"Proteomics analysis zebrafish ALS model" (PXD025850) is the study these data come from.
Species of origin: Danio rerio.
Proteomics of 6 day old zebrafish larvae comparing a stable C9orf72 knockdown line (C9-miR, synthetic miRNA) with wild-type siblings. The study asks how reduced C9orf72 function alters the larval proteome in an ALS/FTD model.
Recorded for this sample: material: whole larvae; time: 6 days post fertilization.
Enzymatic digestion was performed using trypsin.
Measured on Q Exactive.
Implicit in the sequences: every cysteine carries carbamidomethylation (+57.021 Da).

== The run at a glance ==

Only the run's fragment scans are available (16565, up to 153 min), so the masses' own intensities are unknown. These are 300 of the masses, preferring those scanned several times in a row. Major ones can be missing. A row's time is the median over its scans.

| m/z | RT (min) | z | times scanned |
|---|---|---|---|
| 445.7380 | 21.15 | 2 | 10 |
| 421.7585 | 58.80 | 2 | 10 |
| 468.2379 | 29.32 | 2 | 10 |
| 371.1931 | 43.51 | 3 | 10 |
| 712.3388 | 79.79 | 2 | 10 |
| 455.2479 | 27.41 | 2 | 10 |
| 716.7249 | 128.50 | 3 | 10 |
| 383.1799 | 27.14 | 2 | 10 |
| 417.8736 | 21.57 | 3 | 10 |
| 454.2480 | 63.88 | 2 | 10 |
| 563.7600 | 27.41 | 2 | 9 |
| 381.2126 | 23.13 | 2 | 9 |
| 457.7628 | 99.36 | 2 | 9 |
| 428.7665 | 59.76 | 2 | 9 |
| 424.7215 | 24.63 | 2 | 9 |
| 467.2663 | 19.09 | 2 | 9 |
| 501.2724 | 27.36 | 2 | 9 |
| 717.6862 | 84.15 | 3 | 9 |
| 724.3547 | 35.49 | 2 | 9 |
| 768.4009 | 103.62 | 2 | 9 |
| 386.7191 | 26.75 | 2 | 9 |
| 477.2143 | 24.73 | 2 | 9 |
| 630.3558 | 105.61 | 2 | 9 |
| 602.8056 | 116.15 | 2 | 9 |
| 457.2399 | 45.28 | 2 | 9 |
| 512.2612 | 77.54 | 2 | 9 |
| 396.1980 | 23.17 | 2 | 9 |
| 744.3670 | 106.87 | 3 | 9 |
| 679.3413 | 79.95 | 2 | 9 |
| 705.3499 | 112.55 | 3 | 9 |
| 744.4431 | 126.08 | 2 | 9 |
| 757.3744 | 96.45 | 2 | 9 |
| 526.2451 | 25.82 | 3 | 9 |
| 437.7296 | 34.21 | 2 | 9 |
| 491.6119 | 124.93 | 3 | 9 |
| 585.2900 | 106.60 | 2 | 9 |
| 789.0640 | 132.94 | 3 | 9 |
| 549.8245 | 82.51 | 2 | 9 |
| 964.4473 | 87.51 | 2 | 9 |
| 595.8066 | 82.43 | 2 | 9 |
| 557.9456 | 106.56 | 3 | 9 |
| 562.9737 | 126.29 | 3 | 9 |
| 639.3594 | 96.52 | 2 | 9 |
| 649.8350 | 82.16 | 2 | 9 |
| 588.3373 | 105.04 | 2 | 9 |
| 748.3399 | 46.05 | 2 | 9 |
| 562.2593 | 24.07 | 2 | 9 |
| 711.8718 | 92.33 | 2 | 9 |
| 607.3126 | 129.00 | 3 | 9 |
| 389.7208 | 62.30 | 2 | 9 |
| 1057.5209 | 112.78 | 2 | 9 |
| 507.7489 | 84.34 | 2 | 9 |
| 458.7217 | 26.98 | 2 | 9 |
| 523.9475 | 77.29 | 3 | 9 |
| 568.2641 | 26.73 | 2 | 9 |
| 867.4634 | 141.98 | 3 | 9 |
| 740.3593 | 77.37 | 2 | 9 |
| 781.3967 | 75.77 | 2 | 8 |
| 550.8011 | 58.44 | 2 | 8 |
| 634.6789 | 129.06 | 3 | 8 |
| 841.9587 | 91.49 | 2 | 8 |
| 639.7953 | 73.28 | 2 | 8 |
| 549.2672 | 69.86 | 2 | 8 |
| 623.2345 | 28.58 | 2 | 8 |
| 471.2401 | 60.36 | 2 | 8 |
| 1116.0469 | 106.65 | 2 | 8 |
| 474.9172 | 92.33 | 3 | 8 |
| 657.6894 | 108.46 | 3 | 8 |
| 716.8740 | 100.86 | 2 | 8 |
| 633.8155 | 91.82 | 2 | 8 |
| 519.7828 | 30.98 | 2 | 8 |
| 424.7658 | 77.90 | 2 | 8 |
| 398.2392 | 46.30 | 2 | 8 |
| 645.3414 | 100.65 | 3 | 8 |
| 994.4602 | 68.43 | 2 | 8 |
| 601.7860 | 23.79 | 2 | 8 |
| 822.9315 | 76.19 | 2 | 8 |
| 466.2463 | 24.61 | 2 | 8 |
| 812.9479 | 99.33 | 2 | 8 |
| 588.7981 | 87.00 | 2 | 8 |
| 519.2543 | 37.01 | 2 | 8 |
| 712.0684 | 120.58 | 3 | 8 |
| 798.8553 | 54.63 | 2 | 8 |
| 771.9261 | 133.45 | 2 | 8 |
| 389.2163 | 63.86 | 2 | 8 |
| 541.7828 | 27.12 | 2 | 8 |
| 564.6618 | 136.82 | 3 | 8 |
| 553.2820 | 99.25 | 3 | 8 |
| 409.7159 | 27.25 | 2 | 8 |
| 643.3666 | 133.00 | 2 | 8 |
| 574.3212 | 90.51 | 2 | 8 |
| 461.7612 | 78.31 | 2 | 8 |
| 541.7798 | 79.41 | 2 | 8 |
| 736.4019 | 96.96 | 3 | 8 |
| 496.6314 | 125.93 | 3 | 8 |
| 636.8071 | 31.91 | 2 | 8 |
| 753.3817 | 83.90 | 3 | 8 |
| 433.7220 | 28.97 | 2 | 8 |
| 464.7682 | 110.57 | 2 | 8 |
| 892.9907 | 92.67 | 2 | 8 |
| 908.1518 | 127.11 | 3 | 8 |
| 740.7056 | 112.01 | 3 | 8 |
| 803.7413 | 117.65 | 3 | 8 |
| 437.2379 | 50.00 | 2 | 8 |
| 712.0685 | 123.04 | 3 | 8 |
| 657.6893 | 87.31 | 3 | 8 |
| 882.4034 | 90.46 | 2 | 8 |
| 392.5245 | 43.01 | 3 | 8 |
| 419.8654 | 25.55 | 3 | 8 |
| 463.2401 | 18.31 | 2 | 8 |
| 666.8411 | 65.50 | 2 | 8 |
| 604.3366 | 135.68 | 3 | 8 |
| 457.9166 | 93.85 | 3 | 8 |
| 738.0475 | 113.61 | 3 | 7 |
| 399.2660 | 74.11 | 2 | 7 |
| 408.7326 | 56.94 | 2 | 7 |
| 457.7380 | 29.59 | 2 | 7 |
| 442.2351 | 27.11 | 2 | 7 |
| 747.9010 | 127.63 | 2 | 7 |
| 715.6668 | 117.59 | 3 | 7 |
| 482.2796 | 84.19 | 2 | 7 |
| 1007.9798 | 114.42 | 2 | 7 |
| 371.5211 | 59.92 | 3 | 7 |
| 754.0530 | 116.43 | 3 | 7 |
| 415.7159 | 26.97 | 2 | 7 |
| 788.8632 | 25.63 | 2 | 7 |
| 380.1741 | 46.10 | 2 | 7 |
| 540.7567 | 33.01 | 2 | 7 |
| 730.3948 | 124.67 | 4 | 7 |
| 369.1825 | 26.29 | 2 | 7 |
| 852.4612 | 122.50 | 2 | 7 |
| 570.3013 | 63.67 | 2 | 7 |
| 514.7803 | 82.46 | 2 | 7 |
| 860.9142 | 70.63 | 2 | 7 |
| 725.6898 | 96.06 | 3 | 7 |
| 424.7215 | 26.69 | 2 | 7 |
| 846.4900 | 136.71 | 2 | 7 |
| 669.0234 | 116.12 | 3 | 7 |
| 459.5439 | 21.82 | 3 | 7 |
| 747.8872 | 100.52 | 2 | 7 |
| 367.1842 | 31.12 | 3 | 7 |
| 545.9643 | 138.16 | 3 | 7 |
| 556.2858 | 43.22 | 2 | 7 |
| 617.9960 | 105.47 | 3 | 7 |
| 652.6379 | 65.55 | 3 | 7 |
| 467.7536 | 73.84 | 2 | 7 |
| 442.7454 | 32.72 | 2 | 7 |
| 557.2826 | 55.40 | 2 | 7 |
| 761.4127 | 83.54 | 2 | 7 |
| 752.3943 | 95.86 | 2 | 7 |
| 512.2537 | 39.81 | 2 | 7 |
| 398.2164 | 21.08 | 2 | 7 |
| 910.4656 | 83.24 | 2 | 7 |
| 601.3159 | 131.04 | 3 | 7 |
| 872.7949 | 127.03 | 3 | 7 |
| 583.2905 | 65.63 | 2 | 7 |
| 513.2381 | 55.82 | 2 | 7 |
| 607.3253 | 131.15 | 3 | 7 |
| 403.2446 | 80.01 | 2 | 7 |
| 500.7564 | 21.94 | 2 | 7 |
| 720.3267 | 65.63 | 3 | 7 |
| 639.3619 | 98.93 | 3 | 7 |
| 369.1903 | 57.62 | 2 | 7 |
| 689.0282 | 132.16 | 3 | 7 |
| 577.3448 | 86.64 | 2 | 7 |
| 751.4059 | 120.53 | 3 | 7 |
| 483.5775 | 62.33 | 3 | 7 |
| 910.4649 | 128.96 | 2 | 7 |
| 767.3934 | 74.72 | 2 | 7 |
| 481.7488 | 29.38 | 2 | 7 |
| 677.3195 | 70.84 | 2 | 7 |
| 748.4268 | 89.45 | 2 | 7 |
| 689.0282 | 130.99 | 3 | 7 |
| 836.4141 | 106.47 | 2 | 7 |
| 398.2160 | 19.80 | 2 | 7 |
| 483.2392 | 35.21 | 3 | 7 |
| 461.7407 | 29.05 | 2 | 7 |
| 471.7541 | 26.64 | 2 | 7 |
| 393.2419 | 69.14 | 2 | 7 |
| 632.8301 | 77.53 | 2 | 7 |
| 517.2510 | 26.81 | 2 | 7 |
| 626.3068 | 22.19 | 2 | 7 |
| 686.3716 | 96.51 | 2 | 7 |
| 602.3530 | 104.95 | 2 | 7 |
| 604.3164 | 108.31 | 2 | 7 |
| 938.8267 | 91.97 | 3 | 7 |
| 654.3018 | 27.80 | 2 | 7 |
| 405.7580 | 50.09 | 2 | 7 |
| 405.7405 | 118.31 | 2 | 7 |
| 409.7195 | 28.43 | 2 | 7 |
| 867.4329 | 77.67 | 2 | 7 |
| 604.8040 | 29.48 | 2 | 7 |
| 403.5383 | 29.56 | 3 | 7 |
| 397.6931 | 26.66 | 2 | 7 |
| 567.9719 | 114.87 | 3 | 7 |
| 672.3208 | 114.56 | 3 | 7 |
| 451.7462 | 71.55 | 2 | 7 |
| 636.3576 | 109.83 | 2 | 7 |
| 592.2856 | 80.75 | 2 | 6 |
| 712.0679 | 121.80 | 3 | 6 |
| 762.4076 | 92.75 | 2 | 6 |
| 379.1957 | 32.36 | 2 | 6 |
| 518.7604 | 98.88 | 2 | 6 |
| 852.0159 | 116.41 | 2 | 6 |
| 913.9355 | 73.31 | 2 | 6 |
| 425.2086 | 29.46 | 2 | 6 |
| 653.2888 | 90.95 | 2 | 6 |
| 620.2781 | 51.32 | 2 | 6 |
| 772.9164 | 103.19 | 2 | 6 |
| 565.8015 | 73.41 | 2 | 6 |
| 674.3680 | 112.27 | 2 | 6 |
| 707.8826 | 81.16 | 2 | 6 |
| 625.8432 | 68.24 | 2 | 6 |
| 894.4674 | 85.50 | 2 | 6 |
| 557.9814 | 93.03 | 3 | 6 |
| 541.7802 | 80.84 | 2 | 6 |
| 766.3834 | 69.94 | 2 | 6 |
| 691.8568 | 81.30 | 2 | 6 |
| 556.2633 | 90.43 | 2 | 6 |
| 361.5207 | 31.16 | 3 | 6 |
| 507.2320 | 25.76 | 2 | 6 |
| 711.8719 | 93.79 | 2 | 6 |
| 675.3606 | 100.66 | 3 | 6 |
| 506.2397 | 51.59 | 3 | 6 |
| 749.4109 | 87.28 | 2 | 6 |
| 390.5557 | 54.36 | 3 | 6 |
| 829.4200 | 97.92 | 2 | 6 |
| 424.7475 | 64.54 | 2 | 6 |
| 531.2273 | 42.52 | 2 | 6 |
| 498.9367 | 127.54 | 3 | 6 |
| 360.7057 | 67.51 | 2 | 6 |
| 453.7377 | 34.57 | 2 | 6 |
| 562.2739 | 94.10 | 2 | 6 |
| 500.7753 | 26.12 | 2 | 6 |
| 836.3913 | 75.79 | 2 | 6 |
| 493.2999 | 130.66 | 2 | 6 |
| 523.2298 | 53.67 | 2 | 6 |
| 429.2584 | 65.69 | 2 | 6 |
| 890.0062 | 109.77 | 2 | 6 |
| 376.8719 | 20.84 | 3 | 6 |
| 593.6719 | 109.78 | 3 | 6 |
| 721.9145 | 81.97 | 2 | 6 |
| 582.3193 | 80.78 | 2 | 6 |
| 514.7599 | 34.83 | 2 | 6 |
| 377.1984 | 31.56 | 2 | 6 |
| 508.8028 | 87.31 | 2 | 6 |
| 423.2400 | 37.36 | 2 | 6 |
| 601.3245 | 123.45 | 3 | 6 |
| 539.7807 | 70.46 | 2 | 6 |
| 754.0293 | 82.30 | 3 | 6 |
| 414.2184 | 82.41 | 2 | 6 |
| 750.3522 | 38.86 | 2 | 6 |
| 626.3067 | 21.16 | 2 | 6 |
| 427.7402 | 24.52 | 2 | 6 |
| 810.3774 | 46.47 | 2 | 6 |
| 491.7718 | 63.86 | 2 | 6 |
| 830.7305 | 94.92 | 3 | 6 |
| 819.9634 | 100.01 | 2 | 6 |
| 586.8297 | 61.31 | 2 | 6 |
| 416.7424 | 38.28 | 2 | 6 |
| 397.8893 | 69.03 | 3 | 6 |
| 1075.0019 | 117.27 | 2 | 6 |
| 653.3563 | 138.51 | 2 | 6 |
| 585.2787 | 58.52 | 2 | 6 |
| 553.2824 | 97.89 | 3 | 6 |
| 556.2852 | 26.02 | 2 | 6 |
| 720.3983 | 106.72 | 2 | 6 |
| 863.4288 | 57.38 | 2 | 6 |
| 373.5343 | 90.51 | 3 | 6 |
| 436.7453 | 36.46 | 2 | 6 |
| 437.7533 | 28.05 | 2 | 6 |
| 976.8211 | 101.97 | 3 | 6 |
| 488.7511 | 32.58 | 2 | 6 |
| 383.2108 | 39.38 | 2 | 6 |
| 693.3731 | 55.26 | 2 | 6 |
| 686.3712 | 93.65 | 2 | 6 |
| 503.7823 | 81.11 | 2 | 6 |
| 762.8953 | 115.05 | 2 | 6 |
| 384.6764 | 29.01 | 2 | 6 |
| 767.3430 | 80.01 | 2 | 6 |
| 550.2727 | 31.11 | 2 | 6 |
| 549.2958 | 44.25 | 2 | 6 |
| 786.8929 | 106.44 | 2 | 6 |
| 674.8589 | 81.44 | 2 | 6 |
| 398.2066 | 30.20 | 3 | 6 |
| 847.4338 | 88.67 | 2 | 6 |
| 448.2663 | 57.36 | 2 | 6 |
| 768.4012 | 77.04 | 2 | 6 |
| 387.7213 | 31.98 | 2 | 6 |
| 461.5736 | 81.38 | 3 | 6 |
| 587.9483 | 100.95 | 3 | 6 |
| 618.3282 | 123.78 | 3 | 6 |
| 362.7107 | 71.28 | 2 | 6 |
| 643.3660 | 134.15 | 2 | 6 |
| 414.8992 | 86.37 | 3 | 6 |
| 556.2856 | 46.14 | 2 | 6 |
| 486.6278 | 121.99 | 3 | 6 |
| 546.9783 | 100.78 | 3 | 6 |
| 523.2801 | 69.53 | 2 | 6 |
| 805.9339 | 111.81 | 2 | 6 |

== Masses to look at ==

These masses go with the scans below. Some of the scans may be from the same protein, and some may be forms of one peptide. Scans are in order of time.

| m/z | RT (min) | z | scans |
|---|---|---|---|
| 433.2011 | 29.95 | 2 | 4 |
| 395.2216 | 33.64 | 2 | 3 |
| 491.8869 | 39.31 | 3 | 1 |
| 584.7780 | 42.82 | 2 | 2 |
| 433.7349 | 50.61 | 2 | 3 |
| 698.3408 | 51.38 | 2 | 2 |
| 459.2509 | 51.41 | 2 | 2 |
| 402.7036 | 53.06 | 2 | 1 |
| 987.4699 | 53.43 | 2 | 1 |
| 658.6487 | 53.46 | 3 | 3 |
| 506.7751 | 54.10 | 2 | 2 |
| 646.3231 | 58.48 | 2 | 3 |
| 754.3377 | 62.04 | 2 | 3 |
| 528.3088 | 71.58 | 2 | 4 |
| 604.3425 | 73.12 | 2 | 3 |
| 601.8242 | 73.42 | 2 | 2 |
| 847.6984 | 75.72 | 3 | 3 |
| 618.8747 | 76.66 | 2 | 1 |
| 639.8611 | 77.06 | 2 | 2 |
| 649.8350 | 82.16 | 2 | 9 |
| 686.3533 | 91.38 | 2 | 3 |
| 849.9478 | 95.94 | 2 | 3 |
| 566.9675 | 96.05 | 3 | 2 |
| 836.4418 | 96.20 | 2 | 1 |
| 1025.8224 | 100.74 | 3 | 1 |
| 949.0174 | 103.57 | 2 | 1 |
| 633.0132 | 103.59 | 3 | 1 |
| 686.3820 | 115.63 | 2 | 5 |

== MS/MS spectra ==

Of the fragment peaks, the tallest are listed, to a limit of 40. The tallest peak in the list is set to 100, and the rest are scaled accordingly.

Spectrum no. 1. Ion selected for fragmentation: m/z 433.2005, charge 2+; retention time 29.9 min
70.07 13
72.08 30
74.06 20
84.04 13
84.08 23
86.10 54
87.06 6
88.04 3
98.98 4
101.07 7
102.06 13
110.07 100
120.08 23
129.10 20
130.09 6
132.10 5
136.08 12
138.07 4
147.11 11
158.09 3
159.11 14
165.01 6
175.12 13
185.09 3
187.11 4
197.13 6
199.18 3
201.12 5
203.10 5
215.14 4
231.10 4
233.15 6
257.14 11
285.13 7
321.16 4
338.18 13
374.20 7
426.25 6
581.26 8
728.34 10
Labelled peaks: 175.12 [y1 +R], 581.26 [y5], 728.34 [y6 +F], 285.13 [b2 +HF], 158.09 [y1-NH3], 257.14 [a2], 88.04 [imm(D)], 110.07 [imm(H)], 120.08 [imm(F)], 136.08 [imm(Y)]
ID: HFDAYGR
Match probability: 45%
Protein: Teneurin-4 (tenm4, Q9W7R3), if the peptide is right

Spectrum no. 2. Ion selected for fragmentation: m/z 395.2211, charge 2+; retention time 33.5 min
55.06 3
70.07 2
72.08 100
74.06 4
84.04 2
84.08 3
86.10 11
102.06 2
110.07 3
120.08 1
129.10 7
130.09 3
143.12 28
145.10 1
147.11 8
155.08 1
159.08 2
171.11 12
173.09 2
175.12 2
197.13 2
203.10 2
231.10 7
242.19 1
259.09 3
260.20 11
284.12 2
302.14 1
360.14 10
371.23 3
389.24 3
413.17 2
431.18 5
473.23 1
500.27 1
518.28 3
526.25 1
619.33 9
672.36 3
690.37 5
Labelled peaks: 147.11 [y1 +K], 260.20 [y2 +I], 389.24 [y3 +E], 518.28 [y4 +E], 619.33 [y5 +T], 690.37 [y6 +A], 171.11 [b2 +VA], 129.10 [y1-H2O], 130.09 [y1-NH3], 242.19 [y2-H2O], 371.23 [y3-H2O], 500.27 [y4-H2O], 672.36 [y6-H2O], 143.12 [a2], 145.10 [int AT-CO], 155.08 [int AT-H2O], 173.09 [int AT], 203.10 [int TE-CO], 231.10 [int TE], 259.09 [int EE], 284.12 [int ATE-H2O], 302.14 [int ATE], 360.14 [int TEE], 431.18 [int ATEE], 473.23 [int TEEI], 72.08 [imm(V)], 74.06 [imm(T)], 84.04 [imm(E-H2O)], 84.08 [imm(K-NH3)], 86.10 [imm(L/I)], 102.06 [imm(E)]
ID: VATEEIK
Match probability: 99%
Protein: Aerolysin-like protein (aep1, Q5CZR5)

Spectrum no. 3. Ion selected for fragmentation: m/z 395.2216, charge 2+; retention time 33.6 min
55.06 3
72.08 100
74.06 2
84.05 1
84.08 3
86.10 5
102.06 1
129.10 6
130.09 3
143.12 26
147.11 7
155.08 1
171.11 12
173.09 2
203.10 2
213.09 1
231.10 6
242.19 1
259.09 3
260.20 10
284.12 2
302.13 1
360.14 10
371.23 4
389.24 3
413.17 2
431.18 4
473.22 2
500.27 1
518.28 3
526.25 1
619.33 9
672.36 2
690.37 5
The same precursor as scan 2 and at about the same time. Recurring here: that scan's b2, y1, y2, y3, y4, y5 and y6.
Labelled peaks: 147.11 [y1 +K], 260.20 [y2 +I], 389.24 [y3 +E], 518.28 [y4 +E], 619.33 [y5 +T], 690.37 [y6 +A], 171.11 [b2 +VA], 129.10 [y1-H2O], 130.09 [y1-NH3], 242.19 [y2-H2O], 371.23 [y3-H2O], 500.27 [y4-H2O], 672.36 [y6-H2O], 143.12 [a2], 155.08 [int AT-H2O], 173.09 [int AT], 203.10 [int TE-CO], 213.09 [int TE-H2O], 231.10 [int TE], 259.09 [int EE], 284.12 [int ATE-H2O], 302.13 [int ATE], 360.14 [int TEE], 431.18 [int ATEE], 473.22 [int TEEI], 72.08 [imm(V)], 74.06 [imm(T)], 84.05 [imm(E-H2O)], 84.08 [imm(K-NH3)], 86.10 [imm(L/I)], 102.06 [imm(E)]
ID: VATEEIK
Match probability: 99%
Protein: Aerolysin-like protein (aep1, Q5CZR5)

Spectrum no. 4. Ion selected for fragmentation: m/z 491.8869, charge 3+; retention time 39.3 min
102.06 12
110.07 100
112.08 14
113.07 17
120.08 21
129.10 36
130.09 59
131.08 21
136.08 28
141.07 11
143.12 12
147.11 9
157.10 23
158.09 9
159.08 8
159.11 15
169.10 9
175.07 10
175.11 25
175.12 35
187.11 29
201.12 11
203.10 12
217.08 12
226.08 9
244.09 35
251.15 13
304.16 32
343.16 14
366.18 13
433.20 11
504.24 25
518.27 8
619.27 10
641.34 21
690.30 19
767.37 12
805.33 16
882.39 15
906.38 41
Labelled peaks: 175.12 [y1 +R], 304.16 [y2 +E], 433.20 [y3 +E], 504.24 [y4 +A], 619.27 [y5 +D], 690.30 [y6 +A], 805.33 [y7 +D], 906.38 [y8 +T], 203.10 [b2 +TT], 158.09 [y1-NH3], 175.11 [a2], 217.08 [int TD], 251.15 [int LH], 366.18 [int DLH], 102.06 [imm(E)], 110.07 [imm(H)]
ID: TTDLHTDADAEER
Match probability: 99%
Protein: Uncharacterized LOC103911589 (LOC103911589, A0A0G2KSF3)

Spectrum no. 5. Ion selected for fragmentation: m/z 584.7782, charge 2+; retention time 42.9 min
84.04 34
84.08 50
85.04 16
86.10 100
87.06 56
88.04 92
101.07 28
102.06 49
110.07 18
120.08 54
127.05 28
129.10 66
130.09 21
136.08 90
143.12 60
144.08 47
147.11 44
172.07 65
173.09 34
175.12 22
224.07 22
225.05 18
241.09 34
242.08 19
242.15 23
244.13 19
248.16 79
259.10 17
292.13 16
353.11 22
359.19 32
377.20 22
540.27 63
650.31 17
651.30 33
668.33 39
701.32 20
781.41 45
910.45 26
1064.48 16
Labelled peaks: 147.11 [y1 +K], 248.16 [y2 +T], 377.20 [y3 +E], 540.27 [y4 +Y], 668.33 [y5 +Q], 781.41 [y6 +L], 910.45 [y7 +E], 172.07 [b2 +NG], 259.10 [b3 +S], 129.10 [y1-H2O], 130.09 [y1-NH3], 359.19 [y3-H2O], 650.31 [y5-H2O], 651.30 [y5-NH3], 241.09 [b3-H2O], 242.08 [b3-NH3], 87.06 [a1], 144.08 [a2], 242.15 [int LQ], 292.13 [int QY], 84.04 [imm(E-H2O)], 84.08 [imm(K-NH3)], 86.10 [imm(L/I)], 101.07 [imm(Q)], 102.06 [imm(E)], 136.08 [imm(Y)]
ID: NGSELQYETK
Match probability: 99%
Protein: a variant or close relative of Aerolysin-like protein (aep1, Q5CZR5)

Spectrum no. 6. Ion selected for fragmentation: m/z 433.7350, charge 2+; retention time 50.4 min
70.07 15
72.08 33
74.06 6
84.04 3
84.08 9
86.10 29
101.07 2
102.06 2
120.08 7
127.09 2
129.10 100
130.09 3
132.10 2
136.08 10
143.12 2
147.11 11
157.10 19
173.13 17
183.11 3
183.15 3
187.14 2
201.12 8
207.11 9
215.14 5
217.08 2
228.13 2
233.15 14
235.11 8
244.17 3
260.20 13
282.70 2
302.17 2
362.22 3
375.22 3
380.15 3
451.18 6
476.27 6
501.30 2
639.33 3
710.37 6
Labelled peaks: 147.11 [y1 +K], 260.20 [y2 +I], 375.22 [y3 +D], 476.27 [y4 +T], 639.33 [y5 +Y], 710.37 [y6 +A], 157.10 [b2 +GV], 228.13 [b3 +A], 130.09 [y1-NH3], 129.10 [a2], 207.11 [int AY-CO], 217.08 [int TD], 235.11 [int AY], 380.15 [int YTD], 451.18 [int AYTD], 72.08 [imm(V)], 74.06 [imm(T)], 84.08 [imm(K-NH3)], 86.10 [imm(L/I)], 136.08 [imm(Y)]
ID: GVAYTDIK
Match probability: 99%
Protein: Aerolysin-like protein (aep1, Q5CZR5)

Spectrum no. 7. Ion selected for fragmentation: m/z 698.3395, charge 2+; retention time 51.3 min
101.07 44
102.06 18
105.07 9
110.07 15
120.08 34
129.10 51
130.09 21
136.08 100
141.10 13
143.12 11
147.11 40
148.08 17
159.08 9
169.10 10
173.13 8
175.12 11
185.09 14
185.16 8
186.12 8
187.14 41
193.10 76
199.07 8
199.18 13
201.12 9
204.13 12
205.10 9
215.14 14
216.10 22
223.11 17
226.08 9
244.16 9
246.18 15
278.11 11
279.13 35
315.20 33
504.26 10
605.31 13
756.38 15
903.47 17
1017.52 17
Labelled peaks: 147.11 [y1 +K], 246.18 [y2 +V], 504.26 [y4 +EE], 605.31 [y5 +T], 903.47 [y8 +GQL], 1017.52 [y9 +N], 129.10 [y1-H2O], 130.09 [y1-NH3], 223.11 [a2], 101.07 [imm(Q)], 102.06 [imm(E)], 136.08 [imm(Y)]
ID: YSQNGQLTEEVK
Match probability: 99%
Protein: Si:ch211-137i24.10 (tm4sf21a, A2BEN8)

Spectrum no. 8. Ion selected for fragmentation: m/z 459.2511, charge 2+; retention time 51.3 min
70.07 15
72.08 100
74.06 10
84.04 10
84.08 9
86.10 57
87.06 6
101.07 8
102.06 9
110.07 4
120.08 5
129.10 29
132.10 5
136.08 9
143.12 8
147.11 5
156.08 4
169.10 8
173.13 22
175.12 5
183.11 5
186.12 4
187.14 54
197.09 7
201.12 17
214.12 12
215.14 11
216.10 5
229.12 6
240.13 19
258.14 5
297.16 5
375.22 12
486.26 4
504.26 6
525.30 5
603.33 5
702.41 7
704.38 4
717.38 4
Labelled peaks: 132.10 [y1 +L], 375.22 [y3 +KD], 504.26 [y4 +E], 603.33 [y5 +V], 704.38 [y6 +T], 214.12 [b2 +VN], 229.12 [y2-H2O], 486.26 [y4-H2O], 197.09 [b2-NH3], 297.16 [b3-H2O], 186.12 [a2], 173.13 [int TV-CO], 183.11 [int TV-H2O], 201.12 [int TV], 216.10 [int NT], 240.13 [int EK-H2O], 258.14 [int EK], 72.08 [imm(V)], 74.06 [imm(T)], 84.04 [imm(E-H2O)], 84.08 [imm(K-NH3)], 86.10 [imm(L/I)], 87.06 [imm(N)], 102.06 [imm(E)]
ID: VNTVEKDL
Match probability: 98%
Protein: Aerolysin-like protein (aep1, Q5CZR5)

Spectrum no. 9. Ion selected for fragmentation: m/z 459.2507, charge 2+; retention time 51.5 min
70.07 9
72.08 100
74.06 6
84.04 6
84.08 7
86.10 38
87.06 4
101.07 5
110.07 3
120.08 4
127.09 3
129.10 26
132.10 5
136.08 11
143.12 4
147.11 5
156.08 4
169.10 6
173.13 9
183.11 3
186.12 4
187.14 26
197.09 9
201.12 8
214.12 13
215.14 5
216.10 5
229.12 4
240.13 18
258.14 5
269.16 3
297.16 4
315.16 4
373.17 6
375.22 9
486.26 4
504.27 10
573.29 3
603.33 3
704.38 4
The same precursor as scan 8 and at about the same time. Shared peaks include scan 8's b2, y1, y3, y4, y5 and y6.
Labelled peaks: 132.10 [y1 +L], 375.22 [y3 +KD], 504.27 [y4 +E], 603.33 [y5 +V], 704.38 [y6 +T], 214.12 [b2 +VN], 315.16 [b3 +T], 229.12 [y2-H2O], 486.26 [y4-H2O], 197.09 [b2-NH3], 297.16 [b3-H2O], 186.12 [a2], 173.13 [int TV-CO], 183.11 [int TV-H2O], 201.12 [int TV], 216.10 [int NT], 240.13 [int EK-H2O], 258.14 [int EK], 373.17 [int EKD], 72.08 [imm(V)], 74.06 [imm(T)], 84.04 [imm(E-H2O)], 84.08 [imm(K-NH3)], 86.10 [imm(L/I)], 87.06 [imm(N)]
ID: VNTVEKDL
Match probability: 99%
Protein: Aerolysin-like protein (aep1, Q5CZR5)

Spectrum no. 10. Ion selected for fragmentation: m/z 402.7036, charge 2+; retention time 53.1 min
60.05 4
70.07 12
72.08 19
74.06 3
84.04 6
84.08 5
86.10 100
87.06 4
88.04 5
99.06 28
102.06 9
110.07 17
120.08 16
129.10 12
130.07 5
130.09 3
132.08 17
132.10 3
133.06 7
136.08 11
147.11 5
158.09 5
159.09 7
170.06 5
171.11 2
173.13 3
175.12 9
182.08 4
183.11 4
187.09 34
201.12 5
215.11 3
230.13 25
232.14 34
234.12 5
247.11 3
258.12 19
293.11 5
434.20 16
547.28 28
Labelled peaks: 175.12 [y1 +R], 232.14 [y2 +G], 434.20 [y4 +SD], 547.28 [y5 +L], 258.12 [b2 +AW], 158.09 [y1-NH3], 215.11 [y2-NH3], 230.13 [a2], 173.13 [int LS-CO], 183.11 [int LS-H2O], 201.12 [int LS], 60.05 [imm(S)], 86.10 [imm(L/I)], 88.04 [imm(D)], 159.09 [imm(W)]
ID: AWLSDGR
Match probability: 90%
Protein: Aerolysin-like protein (aep1, Q5CZR5)

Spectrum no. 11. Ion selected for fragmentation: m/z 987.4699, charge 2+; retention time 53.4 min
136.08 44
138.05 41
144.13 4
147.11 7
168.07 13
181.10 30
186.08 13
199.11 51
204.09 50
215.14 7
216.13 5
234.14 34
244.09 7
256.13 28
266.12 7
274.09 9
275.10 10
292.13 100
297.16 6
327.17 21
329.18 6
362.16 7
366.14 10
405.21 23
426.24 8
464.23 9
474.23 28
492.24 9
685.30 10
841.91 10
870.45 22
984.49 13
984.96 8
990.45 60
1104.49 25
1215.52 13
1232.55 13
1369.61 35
Labelled peaks: 147.11 [y1 +K], 234.14 [y2 +S], 464.23 [y4 +TE], 990.45 [y9], 1104.49 [y10 +N], 1232.55 [y11 +Q], 1369.61 [y12 +H], 685.30 [y12^2+], 841.91 [y15^2+ +LSI], 292.13 [b2 +YQ], 405.21 [b3 +L], 492.24 [b4 +S], 870.45 [b7 +IHQ], 984.49 [b8 +N], 216.13 [y2-H2O], 1215.52 [y11-NH3], 275.10 [b2-NH3], 474.23 [b4-H2O], 266.12 [int HQ], 329.18 [int QLS], 136.08 [imm(Y)]
ID: YQLSIHQNPNSNNTESK
Match probability: 99%
Protein: Sodium/potassium-transporting ATPase subunit alpha (atp1a1a.1, Q9DGL6)

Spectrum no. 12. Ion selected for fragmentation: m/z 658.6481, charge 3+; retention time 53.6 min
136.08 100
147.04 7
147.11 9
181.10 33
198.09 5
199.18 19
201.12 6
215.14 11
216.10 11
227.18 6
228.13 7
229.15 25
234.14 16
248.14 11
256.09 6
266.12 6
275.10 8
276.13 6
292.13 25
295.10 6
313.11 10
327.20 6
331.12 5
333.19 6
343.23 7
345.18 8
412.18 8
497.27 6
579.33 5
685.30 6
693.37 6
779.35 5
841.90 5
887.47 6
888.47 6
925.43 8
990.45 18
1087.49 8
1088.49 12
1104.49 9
Same neutral mass as scan 11, in a different charge state and at about the same time. The peaks in common include scan 11's b2, y1, y2, y9, y10, y12^2+ and y15^2+.
Labelled peaks: 147.11 [y1 +K], 234.14 [y2 +S], 779.35 [y7], 990.45 [y9 +PN], 1104.49 [y10 +N], 685.30 [y12^2+ +HQ], 841.90 [y15^2+ +LSI], 292.13 [b2 +YQ], 345.18 [y3-H2O], 275.10 [b2-NH3], 198.09 [int NT-H2O], 201.12 [int LS], 216.10 [int NT], 266.12 [int HQ], 136.08 [imm(Y)]
ID: YQLSIHQNPNSNNTESK
Match probability: 90%
Protein: Sodium/potassium-transporting ATPase subunit alpha (atp1a1a.1, Q9DGL6)

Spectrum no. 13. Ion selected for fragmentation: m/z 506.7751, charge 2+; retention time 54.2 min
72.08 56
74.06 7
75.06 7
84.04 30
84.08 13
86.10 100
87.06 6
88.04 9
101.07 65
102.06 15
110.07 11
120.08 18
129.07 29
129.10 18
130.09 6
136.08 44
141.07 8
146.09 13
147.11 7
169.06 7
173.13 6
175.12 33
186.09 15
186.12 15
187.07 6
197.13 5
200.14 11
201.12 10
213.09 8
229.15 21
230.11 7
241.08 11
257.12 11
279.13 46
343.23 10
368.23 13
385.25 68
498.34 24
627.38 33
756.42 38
Labelled peaks: 175.12 [y1 +R], 385.25 [y3 +PI], 498.34 [y4 +I], 627.38 [y5 +E], 756.42 [y6 +E], 129.07 [b2 +AG], 257.12 [b3 +Q], 368.23 [y3-NH3], 101.07 [a2], 186.09 [int GQ], 84.04 [imm(E-H2O)], 86.10 [imm(L/I)], 102.06 [imm(E)]
ID: AGQEEIPIR
Match probability: 99%
Protein: a variant or close relative of Sodium/potassium-transporting ATPase subunit alpha (atp1a1a.1, Q9DGL6)

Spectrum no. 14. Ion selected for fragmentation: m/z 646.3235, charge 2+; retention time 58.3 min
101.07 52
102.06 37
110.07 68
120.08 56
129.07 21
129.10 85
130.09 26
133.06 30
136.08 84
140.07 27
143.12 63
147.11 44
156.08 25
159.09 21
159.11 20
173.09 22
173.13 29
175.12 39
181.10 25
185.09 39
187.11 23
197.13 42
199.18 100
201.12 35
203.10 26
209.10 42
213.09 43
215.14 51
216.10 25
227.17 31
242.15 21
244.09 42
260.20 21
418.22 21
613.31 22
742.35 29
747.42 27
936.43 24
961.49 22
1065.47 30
Labelled peaks: 147.11 [y1 +K], 260.20 [y2 +L], 747.42 [y7], 129.10 [y1-H2O], 130.09 [y1-NH3], 213.09 [b2-H2O], 102.06 [a1], 203.10 [a2]
ID: ETAGDASESALLK
Match probability: 90%
Protein: a variant or close relative of Sodium/potassium-transporting ATPase subunit alpha (atp1a1a.1, Q9DGL6)

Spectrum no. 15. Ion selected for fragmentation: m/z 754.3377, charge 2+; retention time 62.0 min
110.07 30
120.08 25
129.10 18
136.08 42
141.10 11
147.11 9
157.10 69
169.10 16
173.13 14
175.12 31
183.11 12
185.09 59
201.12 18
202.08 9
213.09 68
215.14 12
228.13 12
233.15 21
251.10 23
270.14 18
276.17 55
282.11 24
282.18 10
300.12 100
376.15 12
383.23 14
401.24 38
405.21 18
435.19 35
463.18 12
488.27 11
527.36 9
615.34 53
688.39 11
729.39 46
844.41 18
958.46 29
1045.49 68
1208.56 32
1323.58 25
Labelled peaks: 175.12 [y1 +R], 276.17 [y2 +T], 405.21 [y3 +E], 615.34 [y5 +PL], 729.39 [y6 +N], 844.41 [y7 +D], 958.46 [y8 +N], 1045.49 [y9 +S], 1208.56 [y10 +Y], 1323.58 [y11 +D], 185.09 [b2 +SP], 300.12 [b3 +D], 463.18 [b4 +Y], 282.11 [b3-H2O], 157.10 [a2], 435.19 [a4], 202.08 [int SN], 213.09 [int PD], 251.10 [int YS], 376.15 [int PDY], 136.08 [imm(Y)]
ID: SPDYSNDNPLETR
Match probability: 99%
Protein: a variant or close relative of Sodium/potassium-transporting ATPase subunit alpha (atp1a1a.1, Q9DGL6)

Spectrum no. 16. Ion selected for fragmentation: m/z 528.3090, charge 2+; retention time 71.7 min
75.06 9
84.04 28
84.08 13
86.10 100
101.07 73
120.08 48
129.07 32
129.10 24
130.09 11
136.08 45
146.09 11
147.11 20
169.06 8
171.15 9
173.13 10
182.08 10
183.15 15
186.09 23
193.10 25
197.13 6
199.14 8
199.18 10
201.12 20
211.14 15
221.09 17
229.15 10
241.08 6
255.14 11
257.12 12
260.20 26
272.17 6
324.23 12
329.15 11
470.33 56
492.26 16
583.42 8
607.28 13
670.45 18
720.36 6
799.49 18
Labelled peaks: 147.11 [y1 +K], 260.20 [y2 +L], 470.33 [y4 +PI], 583.42 [y5 +L], 670.45 [y6 +S], 799.49 [y7 +E], 129.07 [b2 +AG], 257.12 [b3 +Q], 129.10 [y1-H2O], 130.09 [y1-NH3], 101.07 [a2], 173.13 [int SL-CO], 183.15 [int LP-CO], 186.09 [int GQ], 201.12 [int SL], 211.14 [int LP], 324.23 [int LPI], 84.04 [imm(E-H2O)], 84.08 [imm(K-NH3)], 86.10 [imm(L/I)]
ID: AGQESLPILK
Match probability: 99%
Protein: a variant or close relative of Sodium/potassium-transporting ATPase subunit alpha (atp1a1a.1, Q9DGL6)

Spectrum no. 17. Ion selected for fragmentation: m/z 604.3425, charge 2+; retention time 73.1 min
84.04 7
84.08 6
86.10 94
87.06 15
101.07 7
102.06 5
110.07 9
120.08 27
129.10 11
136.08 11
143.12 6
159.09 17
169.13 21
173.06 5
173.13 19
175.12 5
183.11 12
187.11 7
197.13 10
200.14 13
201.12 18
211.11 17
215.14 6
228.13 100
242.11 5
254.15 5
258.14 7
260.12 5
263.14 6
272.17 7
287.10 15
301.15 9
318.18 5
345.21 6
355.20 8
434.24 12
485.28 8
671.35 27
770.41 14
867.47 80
Labelled peaks: 175.12 [y1 +R], 272.17 [y2 +P], 485.28 [y4 +VN], 671.35 [y6 +GE], 770.41 [y7 +V], 867.47 [y8 +P], 434.24 [y8^2+], 228.13 [b2 +LN], 211.11 [b2-NH3], 200.14 [a2], 169.13 [int PV-CO], 197.13 [int PV], 254.15 [int PVG], 84.04 [imm(E-H2O)], 86.10 [imm(L/I)], 87.06 [imm(N)], 102.06 [imm(E)]
ID: LNIPVGEVNPR
Match probability: 99%
Protein: a variant or close relative of Sodium/potassium-transporting ATPase subunit alpha (atp1a1a.1, Q9DGL6)

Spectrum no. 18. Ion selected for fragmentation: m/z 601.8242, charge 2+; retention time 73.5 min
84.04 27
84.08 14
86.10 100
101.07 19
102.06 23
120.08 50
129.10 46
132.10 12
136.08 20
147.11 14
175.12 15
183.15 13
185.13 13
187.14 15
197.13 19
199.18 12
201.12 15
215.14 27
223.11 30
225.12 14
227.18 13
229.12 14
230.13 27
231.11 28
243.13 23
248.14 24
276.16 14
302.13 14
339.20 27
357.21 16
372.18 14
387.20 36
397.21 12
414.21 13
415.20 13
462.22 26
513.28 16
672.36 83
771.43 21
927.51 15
Labelled peaks: 147.11 [y1 +K], 276.16 [y2 +E], 462.22 [y4 +GE], 672.36 [y6 +PI], 771.43 [y7 +V], 927.51 [y9 +GV], 129.10 [y1-H2O], 414.21 [b4-H2O], 415.20 [b4-NH3], 513.28 [b5-H2O], 101.07 [a1], 248.14 [a2], 197.13 [int VP], 397.21 [int PIGE], 84.04 [imm(E-H2O)], 84.08 [imm(K-NH3)], 86.10 [imm(L/I)], 102.06 [imm(E)], 120.08 [imm(F)]
ID: QFGVVPIGEEK
Match probability: 99%
Protein: Glycoprotein M6Aa isoform X1 (gpm6aa, A0AC58H5U1)

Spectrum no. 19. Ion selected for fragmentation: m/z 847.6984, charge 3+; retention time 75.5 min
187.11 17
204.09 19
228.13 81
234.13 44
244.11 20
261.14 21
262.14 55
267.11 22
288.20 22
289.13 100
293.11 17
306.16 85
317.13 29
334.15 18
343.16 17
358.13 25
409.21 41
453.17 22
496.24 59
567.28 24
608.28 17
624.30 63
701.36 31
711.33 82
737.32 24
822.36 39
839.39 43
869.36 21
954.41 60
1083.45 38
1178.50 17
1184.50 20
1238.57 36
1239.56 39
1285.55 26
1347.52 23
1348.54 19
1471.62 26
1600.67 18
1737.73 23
Labelled peaks: 262.14 [y2 +DK], 409.21 [y3 +F], 496.24 [y4 +S], 567.28 [y5 +A], 624.30 [y6 +G], 711.33 [y7 +S], 839.39 [y8 +Q], 954.41 [y9 +D], 1083.45 [y10 +E], 1184.50 [y11 +T], 1285.55 [y12 +T], 1471.62 [y14 +AD], 1600.67 [y15 +E], 1737.73 [y16 +H], 869.36 [y16^2+], 334.15 [b2 +WF], 822.36 [y8-NH3], 306.16 [a2], 267.11 [int HE], 358.13 [int DNQ], 453.17 [int HEAD]
ID: WFDNQIHEADTTEDQSGASFDK
Match probability: 99%
Protein: a variant or close relative of Sodium/potassium-transporting ATPase subunit alpha (atp1a1a.1, Q9DGL6)

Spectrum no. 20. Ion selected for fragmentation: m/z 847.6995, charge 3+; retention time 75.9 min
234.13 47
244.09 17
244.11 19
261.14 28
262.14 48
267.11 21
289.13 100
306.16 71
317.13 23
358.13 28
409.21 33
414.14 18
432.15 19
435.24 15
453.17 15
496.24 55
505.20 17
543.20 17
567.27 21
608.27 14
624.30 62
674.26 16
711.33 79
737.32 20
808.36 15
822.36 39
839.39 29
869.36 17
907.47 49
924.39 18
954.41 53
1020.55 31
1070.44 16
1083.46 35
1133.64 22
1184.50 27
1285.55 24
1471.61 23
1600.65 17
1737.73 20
The same precursor as scan 19 and at about the same time. The peaks in common include that scan's y9, y10, y11, y12, y14, y15, y16 and y16^2+.
Labelled peaks: 262.14 [y2 +DK], 409.21 [y3 +F], 496.24 [y4 +S], 567.27 [y5 +A], 624.30 [y6 +G], 711.33 [y7 +S], 839.39 [y8 +Q], 954.41 [y9 +D], 1083.46 [y10 +E], 1184.50 [y11 +T], 1285.55 [y12 +T], 1471.61 [y14 +AD], 1600.65 [y15 +E], 1737.73 [y16 +H], 869.36 [y16^2+], 822.36 [y8-NH3], 674.26 [b5-NH3], 924.39 [b7-NH3], 306.16 [a2], 244.09 [int DQ], 267.11 [int HE], 358.13 [int DNQ], 505.20 [int FDNQ]
ID: WFDNQIHEADTTEDQSGASFDK
Match probability: 99%
Protein: a variant or close relative of Sodium/potassium-transporting ATPase subunit alpha (atp1a1a.1, Q9DGL6)

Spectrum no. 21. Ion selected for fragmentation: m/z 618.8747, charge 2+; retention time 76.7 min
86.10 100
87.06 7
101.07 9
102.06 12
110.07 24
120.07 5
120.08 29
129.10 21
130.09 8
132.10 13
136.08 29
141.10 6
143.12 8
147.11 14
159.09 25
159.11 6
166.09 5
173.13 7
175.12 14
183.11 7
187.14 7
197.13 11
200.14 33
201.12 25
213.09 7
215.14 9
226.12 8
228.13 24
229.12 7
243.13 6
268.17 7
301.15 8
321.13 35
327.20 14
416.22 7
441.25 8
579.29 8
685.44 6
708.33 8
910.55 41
Labelled peaks: 175.12 [y1 +R], 685.44 [y6], 910.55 [y8 +PQ], 228.13 [b2 +NL], 327.20 [b3 +V], 87.06 [a1], 200.14 [a2], 86.10 [imm(L/I)], 101.07 [imm(Q)]
ID: NLVPQQALVVR
Match probability: 90%
Protein: a variant or close relative of Sodium/potassium-transporting ATPase subunit alpha (atp1a1a.1, Q9DGL6)

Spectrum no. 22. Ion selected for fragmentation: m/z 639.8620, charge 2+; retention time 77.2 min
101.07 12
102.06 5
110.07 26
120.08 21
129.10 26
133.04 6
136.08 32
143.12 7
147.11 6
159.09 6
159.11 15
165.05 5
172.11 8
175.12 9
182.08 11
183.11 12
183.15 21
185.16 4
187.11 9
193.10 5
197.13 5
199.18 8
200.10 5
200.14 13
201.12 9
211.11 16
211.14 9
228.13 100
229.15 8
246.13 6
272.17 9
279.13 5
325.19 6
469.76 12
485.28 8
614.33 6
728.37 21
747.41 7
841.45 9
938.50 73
Labelled peaks: 175.12 [y1 +R], 272.17 [y2 +P], 485.28 [y4 +VN], 614.33 [y5 +E], 728.37 [y6 +N], 841.45 [y7 +I], 938.50 [y8 +P], 469.76 [y8^2+], 228.13 [b2 +LN], 211.11 [b2-NH3], 200.14 [a2], 183.15 [int IP-CO], 211.14 [int IP], 325.19 [int NIP], 102.06 [imm(E)]
ID: LNIPINEVNPR
Match probability: 99%
Protein: Sodium/potassium-transporting ATPase subunit alpha (atp1a1a.1, Q9DGL6)

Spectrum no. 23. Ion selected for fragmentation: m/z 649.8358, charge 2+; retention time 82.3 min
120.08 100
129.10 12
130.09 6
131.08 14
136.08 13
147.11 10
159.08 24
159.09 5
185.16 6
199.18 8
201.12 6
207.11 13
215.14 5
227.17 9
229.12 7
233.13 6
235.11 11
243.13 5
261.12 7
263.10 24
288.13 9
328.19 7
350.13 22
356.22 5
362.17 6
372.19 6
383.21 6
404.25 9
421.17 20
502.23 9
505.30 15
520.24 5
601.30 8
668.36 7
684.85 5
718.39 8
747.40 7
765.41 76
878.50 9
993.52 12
Labelled peaks: 147.11 [y1 +K], 404.25 [y4 +GTV], 505.30 [y5 +T], 668.36 [y6 +Y], 765.41 [y7 +P], 383.21 [y7^2+], 878.50 [y8 +L], 993.52 [y9 +D], 159.08 [b2 +AS], 421.17 [b4 +FD], 129.10 [y1-H2O], 130.09 [y1-NH3], 747.40 [y7-H2O], 288.13 [b3-H2O], 131.08 [a2], 201.12 [int TV], 207.11 [int SF-CO], 229.12 [int DL], 233.13 [int PY-CO], 235.11 [int SF], 261.12 [int PY], 263.10 [int FD], 350.13 [int SFD], 362.17 [int PYT], 520.24 [int PYTGT], 120.08 [imm(F)], 136.08 [imm(Y)]
ID: ASFDLPYTGTVK
Match probability: 99%
Protein: Aerolysin-like protein (aep1, Q5CZR5)

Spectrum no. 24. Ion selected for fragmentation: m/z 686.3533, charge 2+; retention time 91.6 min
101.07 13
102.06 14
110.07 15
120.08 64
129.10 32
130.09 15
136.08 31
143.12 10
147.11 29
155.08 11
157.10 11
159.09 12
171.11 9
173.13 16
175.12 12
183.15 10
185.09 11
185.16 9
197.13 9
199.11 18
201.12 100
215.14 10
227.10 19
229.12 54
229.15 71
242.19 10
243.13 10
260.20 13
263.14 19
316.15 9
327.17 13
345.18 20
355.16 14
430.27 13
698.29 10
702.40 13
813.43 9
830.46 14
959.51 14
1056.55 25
Labelled peaks: 147.11 [y1 +K], 260.20 [y2 +L], 702.40 [y6], 830.46 [y7 +Q], 959.51 [y8 +E], 1056.55 [y9 +P], 229.12 [b2 +DL], 316.15 [b3 +S], 129.10 [y1-H2O], 130.09 [y1-NH3], 242.19 [y2-H2O], 813.43 [y7-NH3], 201.12 [a2], 355.16 [int PEQ], 698.29 [int PEQLDD], 101.07 [imm(Q)], 102.06 [imm(E)]
ID: DLSPEQLDDVLK
Match probability: 99%
Protein: Sodium/potassium-transporting ATPase subunit alpha (atp1a1a.1, Q9DGL6)

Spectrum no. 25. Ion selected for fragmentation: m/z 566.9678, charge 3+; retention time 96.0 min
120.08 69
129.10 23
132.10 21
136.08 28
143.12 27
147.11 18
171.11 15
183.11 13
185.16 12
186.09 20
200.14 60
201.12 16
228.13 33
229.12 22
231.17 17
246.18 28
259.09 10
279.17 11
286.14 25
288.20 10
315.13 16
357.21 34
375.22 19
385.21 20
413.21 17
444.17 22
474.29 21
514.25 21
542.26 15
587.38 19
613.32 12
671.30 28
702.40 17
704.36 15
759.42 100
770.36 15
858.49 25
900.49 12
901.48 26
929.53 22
Labelled peaks: 147.11 [y1 +K], 246.18 [y2 +V], 375.22 [y3 +E], 474.29 [y4 +V], 587.38 [y5 +L], 702.40 [y6 +D], 759.42 [y7 +G], 858.49 [y8 +V], 929.53 [y9 +A], 228.13 [b2 +NI], 413.21 [b4 +NA], 542.26 [b5 +E], 671.30 [b6 +E], 770.36 [b7 +V], 129.10 [y1-H2O], 357.21 [y3-H2O], 200.14 [a2], 143.12 [int VA-CO], 171.11 [int VA], 186.09 [int NA], 201.12 [int EV-CO], 229.12 [int EV], 259.09 [int EE], 286.14 [int GDL], 315.13 [int NAE], 385.21 [int VGDL], 444.17 [int NAEE]
ID: NINAEEVAVGDLVEVK
Match probability: 99%
Protein: Sodium/potassium-transporting ATPase subunit alpha (atp1a1a.1, Q9DGL6)

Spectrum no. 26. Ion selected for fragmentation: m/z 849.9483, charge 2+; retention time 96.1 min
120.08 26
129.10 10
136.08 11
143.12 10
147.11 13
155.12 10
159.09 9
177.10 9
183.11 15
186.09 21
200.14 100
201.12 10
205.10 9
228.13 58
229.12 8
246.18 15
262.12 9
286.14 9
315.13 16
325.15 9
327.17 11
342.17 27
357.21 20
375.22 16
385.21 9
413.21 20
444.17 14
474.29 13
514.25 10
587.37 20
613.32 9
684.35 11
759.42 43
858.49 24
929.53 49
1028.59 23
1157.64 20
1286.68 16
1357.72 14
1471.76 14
The same neutral mass as scan 25, at another charge and at about the same time. The peaks in common include scan 25's y1, y2, y3, y4, y5, y7, y8 and y9.
Labelled peaks: 147.11 [y1 +K], 246.18 [y2 +V], 375.22 [y3 +E], 474.29 [y4 +V], 587.37 [y5 +L], 759.42 [y7 +GD], 858.49 [y8 +V], 929.53 [y9 +A], 1028.59 [y10 +V], 1157.64 [y11 +E], 1286.68 [y12 +E], 1357.72 [y13 +A], 1471.76 [y14 +N], 228.13 [b2 +NI], 342.17 [b3 +N], 413.21 [b4 +A], 129.10 [y1-H2O], 357.21 [y3-H2O], 325.15 [b3-NH3], 200.14 [a2], 186.09 [int NA], 201.12 [int EV-CO], 229.12 [int EV], 286.14 [int GDL], 315.13 [int NAE], 385.21 [int VGDL], 444.17 [int NAEE]
ID: NINAEEVAVGDLVEVK
Match probability: 99%
Protein: Sodium/potassium-transporting ATPase subunit alpha (atp1a1a.1, Q9DGL6)

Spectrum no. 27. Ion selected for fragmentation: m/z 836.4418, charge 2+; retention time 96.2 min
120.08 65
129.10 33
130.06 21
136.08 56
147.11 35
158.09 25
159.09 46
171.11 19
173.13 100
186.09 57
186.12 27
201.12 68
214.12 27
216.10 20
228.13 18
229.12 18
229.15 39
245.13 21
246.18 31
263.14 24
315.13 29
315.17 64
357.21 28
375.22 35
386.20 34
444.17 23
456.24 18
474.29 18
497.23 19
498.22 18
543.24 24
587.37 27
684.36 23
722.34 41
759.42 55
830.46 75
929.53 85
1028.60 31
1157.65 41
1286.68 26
Labelled peaks: 147.11 [y1 +K], 246.18 [y2 +V], 375.22 [y3 +E], 474.29 [y4 +V], 587.37 [y5 +L], 759.42 [y7 +GD], 830.46 [y8 +A], 929.53 [y9 +V], 1028.60 [y10 +V], 1157.65 [y11 +E], 1286.68 [y12 +E], 201.12 [b2 +SI], 315.17 [b3 +N], 386.20 [b4 +A], 129.10 [y1-H2O], 229.15 [y2-NH3], 357.21 [y3-H2O], 497.23 [b5-H2O], 498.22 [b5-NH3], 173.13 [a2], 158.09 [int NA-CO], 171.11 [int VA], 186.09 [int NA], 228.13 [int IN], 229.12 [int EV], 315.13 [int NAE], 444.17 [int NAEE]
ID: SINAEEVVAGDLVEVK
Match probability: 99%
Protein: a variant or close relative of Sodium/potassium-transporting ATPase subunit alpha (atp1a1a.1, Q9DGL6)

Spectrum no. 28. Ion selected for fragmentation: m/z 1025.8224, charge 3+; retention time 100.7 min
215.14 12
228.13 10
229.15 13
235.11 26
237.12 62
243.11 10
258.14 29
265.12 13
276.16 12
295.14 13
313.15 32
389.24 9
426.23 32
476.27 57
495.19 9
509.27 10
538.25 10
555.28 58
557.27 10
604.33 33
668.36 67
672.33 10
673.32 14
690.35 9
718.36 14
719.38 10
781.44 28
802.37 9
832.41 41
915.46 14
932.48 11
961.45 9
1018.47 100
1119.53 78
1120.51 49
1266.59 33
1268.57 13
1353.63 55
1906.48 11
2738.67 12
Labelled peaks: 276.16 [y2 +EK], 389.24 [y3 +L], 476.27 [y4 +S], 604.33 [y6 +GA], 718.36 [y7 +N], 832.41 [y8 +N], 961.45 [y9 +E], 1018.47 [y10 +G], 1119.53 [y11 +T], 1266.59 [y12 +F], 1353.63 [y13 +S], 265.12 [b2 +TY], 690.35 [b6], 932.48 [b8 +EI], 258.14 [y2-H2O], 1120.51 [y23-NH3^2+], 672.33 [b6-H2O], 673.32 [b6-NH3], 802.37 [b7-NH3], 915.46 [b8-NH3], 237.12 [a2], 228.13 [int NL], 235.11 [int SF], 243.11 [int GGQ], 295.14 [int PTN-H2O], 313.15 [int PTN], 426.23 [int PTNL], 555.28 [int PTNLE], 668.36 [int PTNLEI]
ID: TYPTNLEIIGGQGGSSFSFTGENNGASLEK
Match probability: 90%
Protein: Aerolysin-like protein (aep1, Q5CZR5)

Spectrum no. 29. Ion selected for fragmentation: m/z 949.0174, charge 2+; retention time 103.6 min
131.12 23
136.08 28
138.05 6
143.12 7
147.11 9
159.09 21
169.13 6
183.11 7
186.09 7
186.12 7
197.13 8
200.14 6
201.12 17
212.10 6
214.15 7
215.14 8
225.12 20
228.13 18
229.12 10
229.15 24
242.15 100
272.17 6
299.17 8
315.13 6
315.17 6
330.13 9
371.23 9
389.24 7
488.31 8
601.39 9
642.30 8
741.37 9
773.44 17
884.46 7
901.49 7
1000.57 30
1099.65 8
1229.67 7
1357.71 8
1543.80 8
Labelled peaks: 147.11 [y1 +K], 389.24 [y3 +EI], 488.31 [y4 +V], 601.39 [y5 +L], 773.44 [y7 +GD], 901.49 [y8 +Q], 1000.57 [y9 +V], 1099.65 [y10 +V], 1357.71 [y12 +EE], 242.15 [b2 +LQ], 371.23 [y3-H2O], 884.46 [y8-NH3], 225.12 [b2-NH3], 214.15 [a2], 186.09 [int NA], 200.14 [int IN-CO], 201.12 [int EV-CO], 228.13 [int IN], 229.12 [int EV], 299.17 [int INA], 315.13 [int NAE], 330.13 [int AEE]
ID: LQINAEEVVQGDLVEIK
Match probability: 99%
Protein: a variant or close relative of Sodium/potassium-transporting ATPase subunit alpha (atp1a1a.1, Q9DGL6)

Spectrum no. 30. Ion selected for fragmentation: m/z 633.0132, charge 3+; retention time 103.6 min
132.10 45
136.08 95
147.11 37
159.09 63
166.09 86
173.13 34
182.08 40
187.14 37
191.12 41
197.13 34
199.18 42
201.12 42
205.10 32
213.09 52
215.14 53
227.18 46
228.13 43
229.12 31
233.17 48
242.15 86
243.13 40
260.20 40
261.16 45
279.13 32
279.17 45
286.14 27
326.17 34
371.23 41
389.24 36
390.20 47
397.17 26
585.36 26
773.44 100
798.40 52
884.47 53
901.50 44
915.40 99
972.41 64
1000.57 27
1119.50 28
The same neutral mass as scan 29, at another charge and at about the same time. Recurring here: that scan's b2, y1, y3, y7, y8 and y9.
Labelled peaks: 147.11 [y1 +K], 260.20 [y2 +I], 389.24 [y3 +E], 773.44 [y7], 901.50 [y8 +Q], 1000.57 [y9 +V], 242.15 [b2 +LQ], 798.40 [b7], 371.23 [y3-H2O], 884.47 [y8-NH3], 286.14 [int GDL]
ID: LQINAEEVVQGDLVEIK
Match probability: 99%
Protein: a variant or close relative of Sodium/potassium-transporting ATPase subunit alpha (atp1a1a.1, Q9DGL6)

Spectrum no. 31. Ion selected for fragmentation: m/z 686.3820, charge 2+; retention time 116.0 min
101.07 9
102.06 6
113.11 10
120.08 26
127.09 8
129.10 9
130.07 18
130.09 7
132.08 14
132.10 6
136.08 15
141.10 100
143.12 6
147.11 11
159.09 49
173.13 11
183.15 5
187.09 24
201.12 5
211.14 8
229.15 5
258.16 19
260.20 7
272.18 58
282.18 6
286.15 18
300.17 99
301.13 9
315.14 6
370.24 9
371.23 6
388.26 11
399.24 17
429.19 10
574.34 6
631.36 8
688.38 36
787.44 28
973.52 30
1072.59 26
Labelled peaks: 147.11 [y1 +K], 260.20 [y2 +I], 388.26 [y3 +Q], 574.34 [y4 +W], 631.36 [y5 +G], 688.38 [y6 +G], 787.44 [y7 +V], 973.52 [y8 +W], 1072.59 [y9 +V], 300.17 [b2 +IW], 399.24 [b3 +V], 129.10 [y1-H2O], 130.09 [y1-NH3], 370.24 [y3-H2O], 371.23 [y3-NH3], 272.18 [a2], 258.16 [int WV-CO], 286.15 [int WV], 315.14 [int WQ], 429.19 [int GGWQ], 101.07 [imm(Q)], 159.09 [imm(W)]
ID: IWVWVGGWQIK
Match probability: 99%
Protein: Aerolysin-like protein (aep1, Q5CZR5)

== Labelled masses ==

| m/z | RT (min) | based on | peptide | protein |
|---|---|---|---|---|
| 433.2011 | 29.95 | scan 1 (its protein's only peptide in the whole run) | HFDAYGR (only a guess) | tenm4, if the peptide is right (rests on one peptide) |
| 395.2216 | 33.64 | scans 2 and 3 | VATEEIK | aep1 |
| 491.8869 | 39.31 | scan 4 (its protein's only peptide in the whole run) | TTDLHTDADAEER | Uncharacterized LOC103911589 (A0A0G2KSF3) (rests on one peptide) |
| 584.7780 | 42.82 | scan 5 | NGSELQYETK | a variant or close relative of aep1 |
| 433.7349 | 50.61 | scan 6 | GVAYTDIK | aep1 |
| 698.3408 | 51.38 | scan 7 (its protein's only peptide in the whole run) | YSQNGQLTEEVK | tm4sf21a (rests on one peptide) |
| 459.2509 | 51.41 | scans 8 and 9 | VNTVEKDL | aep1 |
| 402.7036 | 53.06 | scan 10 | AWLSDGR | aep1 |
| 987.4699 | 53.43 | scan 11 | YQLSIHQNPNSNNTESK | atp1a1a.1 |
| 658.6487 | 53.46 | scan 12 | YQLSIHQNPNSNNTESK | atp1a1a.1 |
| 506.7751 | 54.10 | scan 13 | AGQEEIPIR | a variant or close relative of atp1a1a.1 |
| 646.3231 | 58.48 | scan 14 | ETAGDASESALLK | a variant or close relative of atp1a1a.1 |
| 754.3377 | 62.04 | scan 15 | SPDYSNDNPLETR | a variant or close relative of atp1a1a.1 |
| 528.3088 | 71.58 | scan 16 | AGQESLPILK | a variant or close relative of atp1a1a.1 |
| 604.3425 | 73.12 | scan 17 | LNIPVGEVNPR | a variant or close relative of atp1a1a.1 |
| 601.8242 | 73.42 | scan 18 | QFGVVPIGEEK | gpm6aa |
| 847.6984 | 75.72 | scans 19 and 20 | WFDNQIHEADTTEDQSGASFDK | a variant or close relative of atp1a1a.1 |
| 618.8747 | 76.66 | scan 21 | NLVPQQALVVR | a variant or close relative of atp1a1a.1 |
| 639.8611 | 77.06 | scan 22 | LNIPINEVNPR | atp1a1a.1 |
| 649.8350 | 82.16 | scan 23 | ASFDLPYTGTVK | aep1 |
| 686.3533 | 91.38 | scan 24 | DLSPEQLDDVLK | atp1a1a.1 |
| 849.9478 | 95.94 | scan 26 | NINAEEVAVGDLVEVK | atp1a1a.1 |
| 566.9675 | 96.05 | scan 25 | NINAEEVAVGDLVEVK | atp1a1a.1 |
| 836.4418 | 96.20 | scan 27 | SINAEEVVAGDLVEVK | a variant or close relative of atp1a1a.1 |
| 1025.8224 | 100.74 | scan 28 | TYPTNLEIIGGQGGSSFSFTGENNGASLEK | aep1 |
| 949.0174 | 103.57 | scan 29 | LQINAEEVVQGDLVEIK | a variant or close relative of atp1a1a.1 |
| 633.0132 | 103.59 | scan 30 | LQINAEEVVQGDLVEIK | a variant or close relative of atp1a1a.1 |
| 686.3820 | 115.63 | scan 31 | IWVWVGGWQIK | aep1 |

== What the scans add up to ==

- Scans 2, 3, 5, 6, 8, 9, 10, 23, 28 and 31: 8 peptides of Aerolysin-like protein (aep1, Q5CZR5) or of its close relatives.
- Scans 11, 12, 13, 14, 15, 16, 17, 19, 20, 21, 22, 24, 25, 26, 27, 29 and 30: 13 peptides of Sodium/potassium-transporting ATPase subunit alpha (atp1a1a.1, Q9DGL6) or of its close relatives.